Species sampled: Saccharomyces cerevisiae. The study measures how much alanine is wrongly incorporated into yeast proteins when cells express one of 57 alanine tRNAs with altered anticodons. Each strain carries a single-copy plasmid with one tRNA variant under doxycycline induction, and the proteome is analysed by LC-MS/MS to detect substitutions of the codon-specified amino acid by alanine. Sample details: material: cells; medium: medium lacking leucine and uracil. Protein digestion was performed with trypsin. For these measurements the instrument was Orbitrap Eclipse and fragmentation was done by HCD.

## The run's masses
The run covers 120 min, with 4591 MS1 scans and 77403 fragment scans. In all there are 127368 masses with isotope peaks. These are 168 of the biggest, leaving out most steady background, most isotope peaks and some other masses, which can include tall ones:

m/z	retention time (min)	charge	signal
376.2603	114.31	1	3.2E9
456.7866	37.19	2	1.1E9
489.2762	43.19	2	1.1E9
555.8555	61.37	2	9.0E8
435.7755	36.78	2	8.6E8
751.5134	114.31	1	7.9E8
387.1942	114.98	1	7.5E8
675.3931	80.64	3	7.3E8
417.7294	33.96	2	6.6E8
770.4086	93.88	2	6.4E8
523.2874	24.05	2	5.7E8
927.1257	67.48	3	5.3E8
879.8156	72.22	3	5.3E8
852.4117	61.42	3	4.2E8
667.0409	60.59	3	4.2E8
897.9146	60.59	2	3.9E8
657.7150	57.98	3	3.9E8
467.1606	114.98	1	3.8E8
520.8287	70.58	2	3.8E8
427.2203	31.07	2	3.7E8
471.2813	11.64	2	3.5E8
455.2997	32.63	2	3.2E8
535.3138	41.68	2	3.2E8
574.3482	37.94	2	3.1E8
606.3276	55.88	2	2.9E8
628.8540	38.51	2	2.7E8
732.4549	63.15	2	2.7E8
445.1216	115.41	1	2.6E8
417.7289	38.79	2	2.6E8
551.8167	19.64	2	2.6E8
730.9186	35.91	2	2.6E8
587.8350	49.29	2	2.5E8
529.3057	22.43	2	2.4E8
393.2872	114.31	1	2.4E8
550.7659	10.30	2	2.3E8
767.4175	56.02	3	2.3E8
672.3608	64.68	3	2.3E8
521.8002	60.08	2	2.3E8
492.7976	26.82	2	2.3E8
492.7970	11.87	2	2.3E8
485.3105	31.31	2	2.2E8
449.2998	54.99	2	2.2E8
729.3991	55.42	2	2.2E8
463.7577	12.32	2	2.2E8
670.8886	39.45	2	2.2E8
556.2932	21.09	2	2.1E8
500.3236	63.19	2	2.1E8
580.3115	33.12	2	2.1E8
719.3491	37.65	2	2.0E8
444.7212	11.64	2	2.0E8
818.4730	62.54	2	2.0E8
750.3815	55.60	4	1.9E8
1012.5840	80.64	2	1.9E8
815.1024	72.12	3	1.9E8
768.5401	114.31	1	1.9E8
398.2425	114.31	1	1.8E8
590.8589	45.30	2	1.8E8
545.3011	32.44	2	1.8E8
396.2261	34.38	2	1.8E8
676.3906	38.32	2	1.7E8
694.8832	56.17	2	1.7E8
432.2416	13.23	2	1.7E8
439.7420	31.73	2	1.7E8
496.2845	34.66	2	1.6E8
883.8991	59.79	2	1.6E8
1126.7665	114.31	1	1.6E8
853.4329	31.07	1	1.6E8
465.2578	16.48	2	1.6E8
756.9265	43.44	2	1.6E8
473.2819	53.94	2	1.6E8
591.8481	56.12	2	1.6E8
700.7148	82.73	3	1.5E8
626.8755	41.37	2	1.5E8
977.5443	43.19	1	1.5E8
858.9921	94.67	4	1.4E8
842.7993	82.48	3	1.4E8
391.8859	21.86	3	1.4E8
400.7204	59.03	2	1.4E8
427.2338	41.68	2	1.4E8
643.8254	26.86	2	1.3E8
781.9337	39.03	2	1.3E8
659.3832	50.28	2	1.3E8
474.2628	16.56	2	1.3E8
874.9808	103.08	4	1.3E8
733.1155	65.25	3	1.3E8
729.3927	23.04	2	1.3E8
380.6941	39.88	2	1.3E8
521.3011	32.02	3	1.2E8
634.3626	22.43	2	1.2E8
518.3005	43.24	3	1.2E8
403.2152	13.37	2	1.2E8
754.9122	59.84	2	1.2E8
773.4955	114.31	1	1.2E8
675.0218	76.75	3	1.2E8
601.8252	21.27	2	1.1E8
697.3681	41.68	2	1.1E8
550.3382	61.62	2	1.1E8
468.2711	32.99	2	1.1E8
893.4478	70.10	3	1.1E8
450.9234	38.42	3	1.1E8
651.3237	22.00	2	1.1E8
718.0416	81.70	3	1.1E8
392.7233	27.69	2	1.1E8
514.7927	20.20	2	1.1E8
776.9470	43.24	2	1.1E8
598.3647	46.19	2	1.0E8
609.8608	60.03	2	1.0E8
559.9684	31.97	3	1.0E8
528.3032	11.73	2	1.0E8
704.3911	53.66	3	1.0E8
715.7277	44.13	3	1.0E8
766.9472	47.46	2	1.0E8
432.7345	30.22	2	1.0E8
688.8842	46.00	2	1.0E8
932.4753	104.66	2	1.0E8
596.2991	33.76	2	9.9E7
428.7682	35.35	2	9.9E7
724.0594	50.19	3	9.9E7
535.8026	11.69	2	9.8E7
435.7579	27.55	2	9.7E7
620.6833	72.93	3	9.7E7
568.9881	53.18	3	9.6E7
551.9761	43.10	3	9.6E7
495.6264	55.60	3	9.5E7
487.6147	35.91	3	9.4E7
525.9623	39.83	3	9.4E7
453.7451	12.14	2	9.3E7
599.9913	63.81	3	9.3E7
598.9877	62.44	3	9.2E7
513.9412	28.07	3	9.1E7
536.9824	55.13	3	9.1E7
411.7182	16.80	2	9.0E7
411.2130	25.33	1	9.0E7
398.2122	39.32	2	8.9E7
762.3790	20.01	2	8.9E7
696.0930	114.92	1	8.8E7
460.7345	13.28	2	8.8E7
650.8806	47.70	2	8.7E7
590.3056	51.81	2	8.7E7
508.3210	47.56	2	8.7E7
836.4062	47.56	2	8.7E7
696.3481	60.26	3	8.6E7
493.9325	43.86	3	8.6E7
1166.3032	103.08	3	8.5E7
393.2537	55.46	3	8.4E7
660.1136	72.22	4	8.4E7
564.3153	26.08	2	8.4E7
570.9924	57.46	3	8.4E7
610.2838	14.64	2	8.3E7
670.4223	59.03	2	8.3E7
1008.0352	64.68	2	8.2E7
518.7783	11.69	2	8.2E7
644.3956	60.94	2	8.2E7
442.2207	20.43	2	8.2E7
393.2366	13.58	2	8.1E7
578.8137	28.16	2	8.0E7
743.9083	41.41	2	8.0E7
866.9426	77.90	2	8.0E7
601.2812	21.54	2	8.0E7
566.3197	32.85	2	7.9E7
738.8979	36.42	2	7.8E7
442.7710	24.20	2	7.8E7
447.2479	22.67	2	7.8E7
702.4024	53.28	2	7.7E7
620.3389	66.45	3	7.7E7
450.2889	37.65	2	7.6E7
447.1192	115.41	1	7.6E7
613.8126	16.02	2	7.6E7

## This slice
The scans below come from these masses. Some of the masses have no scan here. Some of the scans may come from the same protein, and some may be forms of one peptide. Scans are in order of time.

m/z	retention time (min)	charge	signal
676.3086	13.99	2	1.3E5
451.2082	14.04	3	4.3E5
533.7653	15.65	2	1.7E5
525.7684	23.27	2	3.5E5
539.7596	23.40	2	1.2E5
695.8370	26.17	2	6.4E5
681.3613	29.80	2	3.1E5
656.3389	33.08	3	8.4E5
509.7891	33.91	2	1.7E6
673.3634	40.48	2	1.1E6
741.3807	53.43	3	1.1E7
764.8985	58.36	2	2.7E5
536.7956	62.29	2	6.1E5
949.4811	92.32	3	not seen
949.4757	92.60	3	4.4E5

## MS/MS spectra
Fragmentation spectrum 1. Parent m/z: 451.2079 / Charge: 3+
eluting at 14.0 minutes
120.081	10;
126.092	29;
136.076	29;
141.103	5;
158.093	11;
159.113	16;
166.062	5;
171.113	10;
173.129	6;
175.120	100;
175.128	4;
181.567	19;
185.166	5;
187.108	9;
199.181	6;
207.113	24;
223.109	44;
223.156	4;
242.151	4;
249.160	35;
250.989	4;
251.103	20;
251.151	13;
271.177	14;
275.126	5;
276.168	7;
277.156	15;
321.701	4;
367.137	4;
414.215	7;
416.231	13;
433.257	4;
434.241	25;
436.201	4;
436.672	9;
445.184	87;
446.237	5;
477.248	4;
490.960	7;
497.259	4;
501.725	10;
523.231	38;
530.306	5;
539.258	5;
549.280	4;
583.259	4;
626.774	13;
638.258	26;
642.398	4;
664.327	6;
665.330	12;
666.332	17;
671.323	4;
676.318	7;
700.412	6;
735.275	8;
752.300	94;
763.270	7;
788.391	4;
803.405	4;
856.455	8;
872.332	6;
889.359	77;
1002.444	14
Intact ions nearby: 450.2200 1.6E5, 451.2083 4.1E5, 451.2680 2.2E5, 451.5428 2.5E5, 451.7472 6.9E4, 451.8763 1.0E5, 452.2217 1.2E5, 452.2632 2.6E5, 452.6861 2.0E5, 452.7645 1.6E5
Annotation: 175.120 y1, 276.168 y2, 436.201 y3, 523.231 y4, 638.258 y5, 752.300 y6, 889.359 y7, 445.184 y7++, 1002.444 y8, 501.725 y8++, 583.259 y9++, 626.774 y10++, 187.108 b2, 158.093 y1-NH3, 735.275 y6-NH3, 872.332 y7-NH3, 436.672 y7-NH3++, 159.113 a2, 223.109 internal SY-CO, 223.156 internal IH-CO, 249.160 internal YI-CO, 251.103 internal SY, 251.151 internal IH, 277.156 internal YI, 367.137 internal HND, 414.215 internal YIH, 136.076 imm(Y)
Sequences that fit:
1. VSYIHNDSC[Carbamidomethyl]TR (firm)

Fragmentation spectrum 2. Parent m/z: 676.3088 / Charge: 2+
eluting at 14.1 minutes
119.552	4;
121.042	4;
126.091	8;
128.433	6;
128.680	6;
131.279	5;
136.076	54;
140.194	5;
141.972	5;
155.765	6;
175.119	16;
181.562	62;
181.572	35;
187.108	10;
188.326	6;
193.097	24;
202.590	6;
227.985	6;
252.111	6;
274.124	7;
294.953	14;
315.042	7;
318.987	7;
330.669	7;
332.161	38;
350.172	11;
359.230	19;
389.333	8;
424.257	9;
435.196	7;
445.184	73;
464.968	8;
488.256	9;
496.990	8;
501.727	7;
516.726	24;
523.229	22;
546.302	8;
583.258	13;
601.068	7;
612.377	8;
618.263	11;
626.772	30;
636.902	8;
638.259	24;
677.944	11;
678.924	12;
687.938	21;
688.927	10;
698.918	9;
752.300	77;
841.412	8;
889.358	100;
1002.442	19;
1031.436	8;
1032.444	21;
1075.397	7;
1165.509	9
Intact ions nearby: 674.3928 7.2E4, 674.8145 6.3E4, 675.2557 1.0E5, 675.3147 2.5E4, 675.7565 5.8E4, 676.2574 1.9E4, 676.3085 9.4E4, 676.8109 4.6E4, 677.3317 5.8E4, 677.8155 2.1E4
Same neutral mass as scan 1, at another charge and at about the same time. Recurring here: that scan's y5, y6, y7, y7++, y8, y8++, y9++ and y10++.
Annotation: 175.119 y1, 523.229 y4, 638.259 y5, 752.300 y6, 889.358 y7, 445.184 y7++, 1002.442 y8, 501.727 y8++, 1165.509 y9, 583.258 y9++, 626.772 y10++, 187.108 b2, 350.172 b3, 618.263 y10-NH3++, 332.161 b3-H2O, 252.111 internal HN, 136.076 imm(Y)
Sequences that fit:
1. VSYIHNDSC[Carbamidomethyl]TR (firm)

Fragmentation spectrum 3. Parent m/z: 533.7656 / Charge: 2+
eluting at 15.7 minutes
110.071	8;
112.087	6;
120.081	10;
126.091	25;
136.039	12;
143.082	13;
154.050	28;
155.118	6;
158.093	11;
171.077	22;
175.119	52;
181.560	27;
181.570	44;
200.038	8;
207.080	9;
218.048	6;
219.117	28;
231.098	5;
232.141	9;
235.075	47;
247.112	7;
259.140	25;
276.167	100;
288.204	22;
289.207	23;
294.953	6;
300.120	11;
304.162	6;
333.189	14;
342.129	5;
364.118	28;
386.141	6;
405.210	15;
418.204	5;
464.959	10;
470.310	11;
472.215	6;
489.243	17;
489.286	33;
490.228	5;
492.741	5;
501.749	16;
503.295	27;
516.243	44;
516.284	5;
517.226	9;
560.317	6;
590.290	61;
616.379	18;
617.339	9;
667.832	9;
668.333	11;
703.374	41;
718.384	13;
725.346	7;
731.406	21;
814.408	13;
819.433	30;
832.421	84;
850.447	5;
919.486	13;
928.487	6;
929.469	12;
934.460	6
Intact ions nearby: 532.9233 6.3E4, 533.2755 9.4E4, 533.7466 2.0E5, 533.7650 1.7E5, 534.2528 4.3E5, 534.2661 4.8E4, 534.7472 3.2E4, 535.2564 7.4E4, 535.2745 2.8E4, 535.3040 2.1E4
Annotation: 175.119 y1, 232.141 y2, 333.189 y3, 503.295 y4, 616.379 y5, 731.406 y6, 919.486 y8, 235.075 b2, 158.093 y1-NH3, 171.077 b2-CH4SO, 207.080 a2, 112.087 imm(R-NH3), 126.091 imm(K(ac)-NH3)
Sequences that fit:
1. M[Oxidation]STDIK[Acetyl]TGR (firm)
Probably mixed in: SM[Oxidation]ELTANER (2+), giving 304.162 y2, 364.118 b3, 418.204 y3, 489.243 y4, 590.290 y5, 703.374 y6, 832.421 y7

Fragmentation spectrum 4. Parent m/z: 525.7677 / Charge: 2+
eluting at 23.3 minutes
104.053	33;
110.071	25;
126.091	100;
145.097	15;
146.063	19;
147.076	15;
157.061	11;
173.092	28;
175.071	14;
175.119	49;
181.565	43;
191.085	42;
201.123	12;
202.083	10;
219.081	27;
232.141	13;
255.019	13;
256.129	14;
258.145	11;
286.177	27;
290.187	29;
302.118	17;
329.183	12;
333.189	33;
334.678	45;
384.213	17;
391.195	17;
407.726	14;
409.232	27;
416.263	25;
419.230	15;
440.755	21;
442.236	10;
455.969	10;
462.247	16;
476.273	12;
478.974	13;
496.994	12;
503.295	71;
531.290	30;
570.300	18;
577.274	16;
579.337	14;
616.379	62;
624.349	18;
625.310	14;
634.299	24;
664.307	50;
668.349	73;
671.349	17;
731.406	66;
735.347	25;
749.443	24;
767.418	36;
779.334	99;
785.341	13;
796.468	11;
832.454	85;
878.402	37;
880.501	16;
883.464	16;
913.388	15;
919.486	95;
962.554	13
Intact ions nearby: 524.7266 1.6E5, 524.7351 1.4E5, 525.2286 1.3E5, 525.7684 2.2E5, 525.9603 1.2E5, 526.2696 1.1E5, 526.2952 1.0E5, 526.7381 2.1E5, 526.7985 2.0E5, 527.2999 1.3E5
Relative to scan 3, the neutral mass is about 16.00 Da lighter. Recurring here: that scan's y1, y2, y3, y4, y5, y6 and y8. Moved by the same mass: that scan's b2 to 219.081.
Annotation: 175.119 y1, 232.141 y2, 333.189 y3, 503.295 y4, 616.379 y5, 731.406 y6, 832.454 y7, 919.486 y8, 219.081 b2, 407.726 y7-H2O++, 302.118 b3-H2O, 191.085 a2, 329.183 internal K[Acetyl]TG, 104.053 imm(M), 126.091 imm(K(ac)-NH3)
Sequences that fit:
1. MSTDIK[Acetyl]TGR (firm)
Probably mixed in: SSVDSWSER (2+), giving 175.071 b2, 391.195 y3, 577.274 y4, 664.307 y5, 779.334 y6, 878.402 y7

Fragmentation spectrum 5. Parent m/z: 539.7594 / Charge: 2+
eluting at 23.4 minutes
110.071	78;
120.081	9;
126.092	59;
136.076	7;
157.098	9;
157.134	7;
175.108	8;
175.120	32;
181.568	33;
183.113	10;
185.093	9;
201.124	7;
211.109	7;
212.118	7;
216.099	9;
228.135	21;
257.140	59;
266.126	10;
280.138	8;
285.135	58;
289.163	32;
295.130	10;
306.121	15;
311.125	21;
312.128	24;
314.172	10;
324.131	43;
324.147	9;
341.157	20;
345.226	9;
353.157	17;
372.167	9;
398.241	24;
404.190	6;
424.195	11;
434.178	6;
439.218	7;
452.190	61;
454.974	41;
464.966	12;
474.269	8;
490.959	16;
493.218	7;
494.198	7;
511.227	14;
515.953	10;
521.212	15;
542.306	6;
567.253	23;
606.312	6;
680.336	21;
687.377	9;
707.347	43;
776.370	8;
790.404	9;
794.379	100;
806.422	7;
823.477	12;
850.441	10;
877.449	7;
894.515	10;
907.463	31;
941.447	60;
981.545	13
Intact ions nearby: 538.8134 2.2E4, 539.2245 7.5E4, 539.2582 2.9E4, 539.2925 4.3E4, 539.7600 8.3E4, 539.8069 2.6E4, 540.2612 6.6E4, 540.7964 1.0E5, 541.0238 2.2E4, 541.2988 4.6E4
Annotation: 175.120 y1, 289.163 y2, 707.347 y6, 794.379 y7, 941.447 y8, 285.135 b2, 372.167 b3, 776.370 y7-H2O, 257.140 a2, 110.071 imm(H), 120.081 imm(F)
Sequences that fit:
1. HFSPSFSNR (firm)

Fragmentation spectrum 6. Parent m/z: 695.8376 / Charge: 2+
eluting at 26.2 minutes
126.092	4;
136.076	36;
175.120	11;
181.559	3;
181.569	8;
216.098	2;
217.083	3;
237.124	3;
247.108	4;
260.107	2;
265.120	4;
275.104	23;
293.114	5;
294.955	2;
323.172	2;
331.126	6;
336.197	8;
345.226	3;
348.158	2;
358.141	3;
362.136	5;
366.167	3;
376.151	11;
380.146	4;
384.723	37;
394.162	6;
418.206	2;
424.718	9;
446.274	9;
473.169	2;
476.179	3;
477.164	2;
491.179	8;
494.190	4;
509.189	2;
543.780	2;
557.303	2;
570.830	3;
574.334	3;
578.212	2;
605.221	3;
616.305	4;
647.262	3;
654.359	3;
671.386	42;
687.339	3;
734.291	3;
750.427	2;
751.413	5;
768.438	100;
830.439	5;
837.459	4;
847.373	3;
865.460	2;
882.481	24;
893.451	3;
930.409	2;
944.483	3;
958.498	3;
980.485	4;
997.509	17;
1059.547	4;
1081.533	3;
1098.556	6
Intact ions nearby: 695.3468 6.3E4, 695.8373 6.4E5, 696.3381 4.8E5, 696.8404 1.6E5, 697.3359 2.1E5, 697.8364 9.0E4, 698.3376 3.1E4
Annotation: 175.120 y1, 345.226 y2, 446.274 y3, 574.334 y4, 671.386 y5, 336.197 y5++, 768.438 y6, 384.723 y6++, 882.481 y7, 997.509 y8, 1098.556 y9, 293.114 b2, 394.162 b3, 509.189 b4, 557.303 y4-NH3, 654.359 y5-NH3, 750.427 y6-H2O, 751.413 y6-NH3, 865.460 y7-NH3, 980.485 y8-NH3, 1081.533 y9-NH3, 275.104 b2-H2O, 376.151 b3-H2O, 491.179 b4-H2O, 605.221 b5-H2O, 265.120 a2, 366.167 a3, 217.083 internal TD, 323.172 internal PPQ, 331.126 internal TDN, 362.136 internal YTD-H2O, 380.146 internal YTD, 494.190 internal YTDN, 126.092 imm(K(ac)-NH3), 136.076 imm(Y)
Sequences that fit:
1. [Acetyl]-SYTDNPPQTK[Acetyl]R (firm)

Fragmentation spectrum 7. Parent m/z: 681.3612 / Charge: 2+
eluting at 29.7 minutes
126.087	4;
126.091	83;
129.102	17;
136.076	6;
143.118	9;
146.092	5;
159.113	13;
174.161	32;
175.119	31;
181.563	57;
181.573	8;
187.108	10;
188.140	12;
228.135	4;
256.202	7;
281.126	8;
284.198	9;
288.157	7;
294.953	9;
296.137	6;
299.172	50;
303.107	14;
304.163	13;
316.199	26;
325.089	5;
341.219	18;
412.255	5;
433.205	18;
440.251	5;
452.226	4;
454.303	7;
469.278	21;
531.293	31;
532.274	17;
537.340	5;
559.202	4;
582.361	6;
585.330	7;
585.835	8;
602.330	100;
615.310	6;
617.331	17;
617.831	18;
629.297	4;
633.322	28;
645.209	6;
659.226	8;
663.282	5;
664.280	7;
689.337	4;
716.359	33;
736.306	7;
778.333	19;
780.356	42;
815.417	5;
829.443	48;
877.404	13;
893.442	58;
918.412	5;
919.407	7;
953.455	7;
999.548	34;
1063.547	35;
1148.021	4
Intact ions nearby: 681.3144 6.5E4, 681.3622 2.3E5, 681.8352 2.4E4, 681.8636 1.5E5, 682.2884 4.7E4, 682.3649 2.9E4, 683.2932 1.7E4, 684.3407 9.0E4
Annotation: 175.119 y1, 304.163 y2, 433.205 y3, 532.274 y4, 633.322 y5, 780.356 y6, 893.442 y7, 1063.547 y8, 617.331 y9++, 299.172 b3, 469.278 b4, 582.361 b5, 615.310 y5-H2O, 716.359 y6-CH4SO, 829.443 y7-CH4SO, 999.548 y8-CH4SO, 585.330 y9-CH4SO++, 412.255 internal AK[Acetyl]K[Acetyl], 454.303 internal K[Acetyl]K[Acetyl]I, 126.091 imm(K(ac)-NH3), 143.118 imm(K(ac)), 585.835 y9-CH4SO++ isotope, 617.831 y9++ isotope
Sequences that fit:
1. GAK[Acetyl]K[Acetyl]IM[Oxidation]TVEER (tentative)
2. GAK[Acetyl]K[Acetyl]LM[Oxidation]TVEER (tentative)
The sequence fits with Ile and with Leu.

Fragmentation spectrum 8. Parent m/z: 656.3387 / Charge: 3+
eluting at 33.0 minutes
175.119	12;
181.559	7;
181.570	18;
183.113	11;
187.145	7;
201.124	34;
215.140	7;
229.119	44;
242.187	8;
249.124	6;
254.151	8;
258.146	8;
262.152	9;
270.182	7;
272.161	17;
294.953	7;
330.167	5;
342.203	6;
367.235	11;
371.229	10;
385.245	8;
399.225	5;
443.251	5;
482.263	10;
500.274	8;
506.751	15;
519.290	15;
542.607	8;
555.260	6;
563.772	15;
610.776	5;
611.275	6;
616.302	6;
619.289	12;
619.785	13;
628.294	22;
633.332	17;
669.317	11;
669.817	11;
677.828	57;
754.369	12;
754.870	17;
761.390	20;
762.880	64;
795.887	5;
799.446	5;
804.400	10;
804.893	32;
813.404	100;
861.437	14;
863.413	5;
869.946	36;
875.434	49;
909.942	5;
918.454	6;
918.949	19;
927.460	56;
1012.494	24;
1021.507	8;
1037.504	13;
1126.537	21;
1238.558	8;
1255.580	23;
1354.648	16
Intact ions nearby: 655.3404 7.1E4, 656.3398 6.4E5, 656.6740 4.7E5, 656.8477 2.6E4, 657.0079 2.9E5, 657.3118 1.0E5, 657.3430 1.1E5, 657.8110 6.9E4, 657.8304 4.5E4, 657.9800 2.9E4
Annotation: 175.119 y1, 262.152 y2, 519.290 y4, 633.332 y5, 761.390 y6, 875.434 y7, 1012.494 y8, 506.751 y8++, 1126.537 y9, 563.772 y9++, 1255.580 y10, 628.294 y10++, 1354.648 y11, 677.828 y11++, 762.880 y12++, 813.404 y13++, 542.607 y13+++, 869.946 y14++, 927.460 y15++, 229.119 b2, 342.203 b3, 443.251 b4, 616.302 y5-NH3, 555.260 y9-NH3++, 1238.558 y10-NH3, 619.289 y10-H2O++, 619.785 y10-NH3++, 669.317 y11-NH3++, 754.369 y12-NH3++, 804.400 y13-H2O++, 804.893 y13-NH3++, 861.437 y14-NH3++, 918.454 y15-H2O++, 918.949 y15-NH3++, 201.124 a2, 187.145 internal IT-CO, 215.140 internal IT, 242.187 internal K[Acetyl]V-CO, 254.151 internal TK[Acetyl]-H2O, 258.146 internal SK[Acetyl], 270.182 internal K[Acetyl]V, 272.161 internal TK[Acetyl], 330.167 internal DIT, 367.235 internal ITK[Acetyl]-H2O, 371.229 internal TK[Acetyl]V, 385.245 internal ITK[Acetyl], 399.225 internal K[Acetyl]VE, 500.274 internal DITK[Acetyl], 669.817 y11-NH3++ isotope, 754.870 y12-NH3++ isotope
Sequences that fit:
1. IDITK[Acetyl]VENHNQNSK[Acetyl]SR (good)

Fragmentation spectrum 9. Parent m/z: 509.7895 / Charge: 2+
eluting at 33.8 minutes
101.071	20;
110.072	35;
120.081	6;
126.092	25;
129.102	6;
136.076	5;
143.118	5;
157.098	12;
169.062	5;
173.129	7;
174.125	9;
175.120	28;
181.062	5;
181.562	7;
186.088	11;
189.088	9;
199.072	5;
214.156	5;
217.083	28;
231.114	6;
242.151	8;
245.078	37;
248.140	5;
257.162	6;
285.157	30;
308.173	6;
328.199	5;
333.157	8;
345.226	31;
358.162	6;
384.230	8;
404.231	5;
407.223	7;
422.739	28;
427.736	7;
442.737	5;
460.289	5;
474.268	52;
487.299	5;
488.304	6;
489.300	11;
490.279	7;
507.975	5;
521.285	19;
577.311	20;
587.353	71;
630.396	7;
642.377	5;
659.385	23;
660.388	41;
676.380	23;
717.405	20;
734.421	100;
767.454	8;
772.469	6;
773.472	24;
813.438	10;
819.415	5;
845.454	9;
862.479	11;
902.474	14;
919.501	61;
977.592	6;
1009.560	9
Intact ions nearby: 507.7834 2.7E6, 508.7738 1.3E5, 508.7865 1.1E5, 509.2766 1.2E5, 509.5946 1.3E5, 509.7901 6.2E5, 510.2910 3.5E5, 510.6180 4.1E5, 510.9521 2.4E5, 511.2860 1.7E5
Annotation: 175.120 y1, 345.226 y2, 474.268 y3, 587.353 y4, 734.421 y5, 862.479 y6, 919.501 y7, 157.098 b2, 285.157 b3, 328.199 y2-NH3, 845.454 y6-NH3, 902.474 y7-NH3, 129.102 a2, 257.162 a3, 186.088 internal GQ, 333.157 internal GQF, 101.071 imm(Q), 120.081 imm(F), 126.092 imm(K(ac)-NH3), 143.118 imm(K(ac))
Sequences that fit:
1. VGQFIEK[Acetyl]R (firm)
Probably mixed in: DELATLQAR (2+), giving 245.078 b2, 358.162 b3, 487.299 y4, 659.385 y6, 772.469 y7

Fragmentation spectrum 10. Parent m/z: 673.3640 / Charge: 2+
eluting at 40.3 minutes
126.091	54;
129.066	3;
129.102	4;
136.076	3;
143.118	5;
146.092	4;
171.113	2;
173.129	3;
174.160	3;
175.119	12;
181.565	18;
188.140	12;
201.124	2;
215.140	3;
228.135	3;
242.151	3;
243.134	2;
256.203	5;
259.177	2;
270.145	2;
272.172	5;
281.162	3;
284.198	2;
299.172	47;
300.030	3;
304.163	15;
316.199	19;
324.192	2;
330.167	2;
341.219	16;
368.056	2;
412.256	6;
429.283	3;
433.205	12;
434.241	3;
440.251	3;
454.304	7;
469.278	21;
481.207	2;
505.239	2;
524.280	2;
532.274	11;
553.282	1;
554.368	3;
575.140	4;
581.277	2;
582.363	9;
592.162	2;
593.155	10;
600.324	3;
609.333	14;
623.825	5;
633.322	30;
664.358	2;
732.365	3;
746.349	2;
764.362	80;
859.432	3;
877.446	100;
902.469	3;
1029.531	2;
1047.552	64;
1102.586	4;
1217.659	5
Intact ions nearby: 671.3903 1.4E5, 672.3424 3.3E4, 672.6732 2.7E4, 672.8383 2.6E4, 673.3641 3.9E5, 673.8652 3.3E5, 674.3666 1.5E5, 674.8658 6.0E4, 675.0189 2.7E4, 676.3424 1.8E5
Annotation: 175.119 y1, 304.163 y2, 433.205 y3, 532.274 y4, 633.322 y5, 764.362 y6, 877.446 y7, 1047.552 y8, 524.280 y8++, 1217.659 y9, 609.333 y9++, 129.066 b2, 299.172 b3, 469.278 b4, 582.363 b5, 746.349 y6-H2O, 859.432 y7-H2O, 600.324 y9-H2O++, 281.162 b3-H2O, 554.368 a5, 664.358 p-H2O++, 173.129 internal TV-CO, 201.124 internal TV, 242.151 internal AK[Acetyl], 256.203 internal K[Acetyl]I-CO, 284.198 internal K[Acetyl]I, 330.167 internal TVE, 341.219 internal K[Acetyl]K[Acetyl], 412.256 internal AK[Acetyl]K[Acetyl], 454.304 internal K[Acetyl]K[Acetyl]I, 126.091 imm(K(ac)-NH3), 143.118 imm(K(ac))
Sequences that fit:
1. GAK[Acetyl]K[Acetyl]IMTVEER (tentative)
2. GAK[Acetyl]K[Acetyl]LMTVEER (tentative)
The sequence fits with Ile and with Leu.

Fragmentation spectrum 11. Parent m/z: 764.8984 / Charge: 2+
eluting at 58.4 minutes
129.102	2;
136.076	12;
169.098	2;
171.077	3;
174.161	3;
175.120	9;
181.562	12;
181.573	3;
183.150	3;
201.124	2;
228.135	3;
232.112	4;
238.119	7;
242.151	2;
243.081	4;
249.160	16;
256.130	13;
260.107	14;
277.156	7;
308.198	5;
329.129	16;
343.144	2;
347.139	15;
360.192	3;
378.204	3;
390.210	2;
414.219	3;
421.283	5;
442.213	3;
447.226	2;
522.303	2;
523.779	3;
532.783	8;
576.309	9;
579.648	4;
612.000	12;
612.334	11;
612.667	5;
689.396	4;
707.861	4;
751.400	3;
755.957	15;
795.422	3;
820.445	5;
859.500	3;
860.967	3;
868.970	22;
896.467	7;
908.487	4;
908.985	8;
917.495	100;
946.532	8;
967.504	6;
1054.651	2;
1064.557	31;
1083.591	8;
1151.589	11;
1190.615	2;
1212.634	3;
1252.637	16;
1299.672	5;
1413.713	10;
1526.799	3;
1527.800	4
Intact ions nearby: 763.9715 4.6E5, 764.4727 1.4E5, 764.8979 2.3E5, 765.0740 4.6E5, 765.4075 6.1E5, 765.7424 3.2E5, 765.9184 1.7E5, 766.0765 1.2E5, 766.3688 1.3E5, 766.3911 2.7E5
Annotation: 175.120 y1, 522.303 y4, 795.422 y6, 896.467 y7, 967.504 y8, 1064.557 y9, 532.783 y9++, 1151.589 y10, 1252.637 y11, 277.156 b2, 378.204 b3, 523.779 y9-H2O++, 360.192 b3-H2O, 447.226 b4-H2O, 249.160 a2, 238.119 internal SPA-H2O, 256.130 internal SPA, 136.076 imm(Y)
Sequences that fit:
1. LYTSPATC[Carbamidomethyl]LAIYR (firm)

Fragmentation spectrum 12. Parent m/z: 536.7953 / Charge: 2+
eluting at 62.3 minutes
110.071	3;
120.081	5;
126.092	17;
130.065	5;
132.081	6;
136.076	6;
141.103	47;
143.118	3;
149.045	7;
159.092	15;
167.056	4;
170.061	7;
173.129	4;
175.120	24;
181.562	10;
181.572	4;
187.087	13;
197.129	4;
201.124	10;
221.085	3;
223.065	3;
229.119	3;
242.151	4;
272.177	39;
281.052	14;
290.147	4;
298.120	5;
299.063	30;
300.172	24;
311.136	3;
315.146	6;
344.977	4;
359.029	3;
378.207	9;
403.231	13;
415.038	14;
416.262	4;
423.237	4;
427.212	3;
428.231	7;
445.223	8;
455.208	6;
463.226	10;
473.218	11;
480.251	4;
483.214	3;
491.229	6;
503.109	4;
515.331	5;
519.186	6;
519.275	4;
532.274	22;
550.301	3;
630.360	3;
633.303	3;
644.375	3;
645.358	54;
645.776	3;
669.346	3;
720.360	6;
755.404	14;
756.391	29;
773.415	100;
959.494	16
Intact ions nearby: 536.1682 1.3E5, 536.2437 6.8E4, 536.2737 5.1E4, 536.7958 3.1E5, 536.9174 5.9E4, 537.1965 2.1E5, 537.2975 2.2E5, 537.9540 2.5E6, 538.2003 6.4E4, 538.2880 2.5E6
Annotation: 175.120 y1, 290.147 y2, 403.231 y3, 532.274 y4, 645.358 y5, 773.415 y6, 959.494 y7, 480.251 y7++, 300.172 b2, 428.231 b3, 755.404 y6-H2O, 756.391 y6-NH3, 378.207 y6-H2O++, 272.177 a2, 201.124 internal LD-CO, 229.119 internal LD, 242.151 internal QL, 315.146 internal WQ, 159.092 imm(W)
Sequences that fit:
1. LWQLELDR (firm)

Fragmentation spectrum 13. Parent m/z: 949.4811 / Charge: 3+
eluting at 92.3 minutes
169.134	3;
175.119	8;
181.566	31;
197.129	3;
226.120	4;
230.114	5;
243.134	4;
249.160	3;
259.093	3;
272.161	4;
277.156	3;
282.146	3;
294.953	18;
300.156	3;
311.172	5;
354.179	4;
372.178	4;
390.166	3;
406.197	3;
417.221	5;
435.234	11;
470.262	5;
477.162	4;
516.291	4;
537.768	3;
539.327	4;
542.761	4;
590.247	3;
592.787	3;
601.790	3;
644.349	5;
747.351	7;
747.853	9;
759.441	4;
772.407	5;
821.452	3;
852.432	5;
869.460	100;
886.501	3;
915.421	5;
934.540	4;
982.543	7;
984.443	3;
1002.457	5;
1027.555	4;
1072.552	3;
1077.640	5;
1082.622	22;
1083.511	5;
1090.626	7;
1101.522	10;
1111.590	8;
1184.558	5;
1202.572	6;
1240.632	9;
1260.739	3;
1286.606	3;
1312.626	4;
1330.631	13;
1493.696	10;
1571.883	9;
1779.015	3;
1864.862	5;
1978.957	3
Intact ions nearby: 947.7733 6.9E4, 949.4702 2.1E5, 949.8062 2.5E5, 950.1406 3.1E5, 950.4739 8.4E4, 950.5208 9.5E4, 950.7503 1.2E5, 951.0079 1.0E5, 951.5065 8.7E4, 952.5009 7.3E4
Annotation: 175.119 y1, 417.221 y3, 516.291 y4, 644.349 y5, 772.407 y6, 869.460 y7, 435.234 y7++, 982.543 y8, 1111.590 y9, 1240.632 y10, 915.421 b7, 1002.457 b8, 1101.522 b9, 1202.572 b10, 601.790 b10++, 1330.631 b11, 1493.696 b12, 747.351 b12++, 1864.862 b15, 852.432 y7-NH3, 477.162 b4-H2O, 590.247 b5-H2O, 984.443 b8-H2O, 1083.511 b9-H2O, 1184.558 b10-H2O, 592.787 b10-H2O++, 1312.626 b11-H2O, 226.120 internal PQ, 230.114 internal TQ, 243.134 internal LE, 249.160 internal YL-CO, 259.093 internal EE, 277.156 internal YL, 354.179 internal PQQ, 372.178 internal LEE, 406.197 internal YLE, 747.853 b12++ isotope
Sequences that fit:
1. [Acetyl]-SDYSLK[Acetyl]HSVTQYLEEIPQQVQNR (good)

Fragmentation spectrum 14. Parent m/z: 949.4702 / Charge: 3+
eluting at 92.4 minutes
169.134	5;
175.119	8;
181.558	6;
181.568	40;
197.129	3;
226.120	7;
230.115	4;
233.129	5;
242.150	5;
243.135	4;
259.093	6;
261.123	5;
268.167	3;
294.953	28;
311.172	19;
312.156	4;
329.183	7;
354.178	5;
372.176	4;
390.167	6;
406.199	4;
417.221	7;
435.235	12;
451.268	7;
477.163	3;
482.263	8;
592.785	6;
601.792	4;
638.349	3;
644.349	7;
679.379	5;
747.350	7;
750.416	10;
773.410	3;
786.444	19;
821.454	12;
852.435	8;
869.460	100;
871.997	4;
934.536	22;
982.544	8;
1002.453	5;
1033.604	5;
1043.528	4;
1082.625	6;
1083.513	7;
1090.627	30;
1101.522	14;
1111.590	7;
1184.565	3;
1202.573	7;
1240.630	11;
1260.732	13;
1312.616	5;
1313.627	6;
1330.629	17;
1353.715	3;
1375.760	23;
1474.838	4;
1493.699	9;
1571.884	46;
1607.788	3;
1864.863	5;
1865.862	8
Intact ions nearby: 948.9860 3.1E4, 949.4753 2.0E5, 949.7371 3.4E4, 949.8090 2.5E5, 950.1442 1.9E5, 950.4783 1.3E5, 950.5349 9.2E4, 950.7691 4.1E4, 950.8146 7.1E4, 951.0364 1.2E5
Same precursor as scan 13 and at about the same time. Recurring here: that scan's y1, y3, y5, y7, y7++, y8, y9 and y10.
Annotation: 175.119 y1, 417.221 y3, 644.349 y5, 869.460 y7, 435.235 y7++, 982.544 y8, 1111.590 y9, 1240.630 y10, 1353.715 y11, 1002.453 b8, 1101.522 b9, 1202.573 b10, 601.792 b10++, 1330.629 b11, 1493.699 b12, 747.350 b12++, 1864.863 b15, 852.435 y7-NH3, 477.163 b4-H2O, 1083.513 b9-H2O, 1184.565 b10-H2O, 592.785 b10-H2O++, 1312.616 b11-H2O, 311.172 internal VTQ-H2O, 329.183 internal VTQ, 354.178 internal PQQ, 372.176 internal LEE, 406.199 internal YLE, 1313.627 b11-H2O isotope, 1865.862 b15 isotope
Sequences that fit:
1. [Acetyl]-SDYSLK[Acetyl]HSVTQYLEEIPQQVQNR (firm)

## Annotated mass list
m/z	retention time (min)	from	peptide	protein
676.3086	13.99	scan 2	VSYIHNDSC[Carbamidomethyl]TR	CET1
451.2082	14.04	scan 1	VSYIHNDSC[Carbamidomethyl]TR	CET1
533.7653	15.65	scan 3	M[Oxidation]STDIK[Acetyl]TGR	CET1
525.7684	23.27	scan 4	MSTDIK[Acetyl]TGR	CET1
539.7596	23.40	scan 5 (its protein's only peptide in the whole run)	HFSPSFSNR	MSO1 (rests on one peptide)
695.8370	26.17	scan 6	[Acetyl]-SYTDNPPQTK[Acetyl]R	CET1
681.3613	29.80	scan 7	GAK[Acetyl]K[Acetyl]IM[Oxidation]TVEER (I or L uncertain)	YOL107W
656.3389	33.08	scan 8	IDITK[Acetyl]VENHNQNSK[Acetyl]SR	CET1
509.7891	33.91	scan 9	VGQFIEK[Acetyl]R	CET1
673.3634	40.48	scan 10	GAK[Acetyl]K[Acetyl]IMTVEER (I or L uncertain)	YOL107W
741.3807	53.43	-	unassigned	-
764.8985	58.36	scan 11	LYTSPATC[Carbamidomethyl]LAIYR	TFB2
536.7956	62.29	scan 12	LWQLELDR	TFB2
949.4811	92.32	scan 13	[Acetyl]-SDYSLK[Acetyl]HSVTQYLEEIPQQVQNR	TFB2
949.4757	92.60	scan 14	[Acetyl]-SDYSLK[Acetyl]HSVTQYLEEIPQQVQNR	TFB2

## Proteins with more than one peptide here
- Scans 1, 2, 3, 4, 6, 8 and 9: 5 peptides of mRNA-capping enzyme subunit beta (CET1, O13297). These scans cover residues 2-12, 394-410 and 459-485 of its 549 residues.
- Scans 11, 12, 13 and 14: 3 peptides of General transcription and DNA repair factor IIH subunit TFB2 (TFB2, Q02939). These scans cover residues 2-37 and 443-450 of its 513 residues.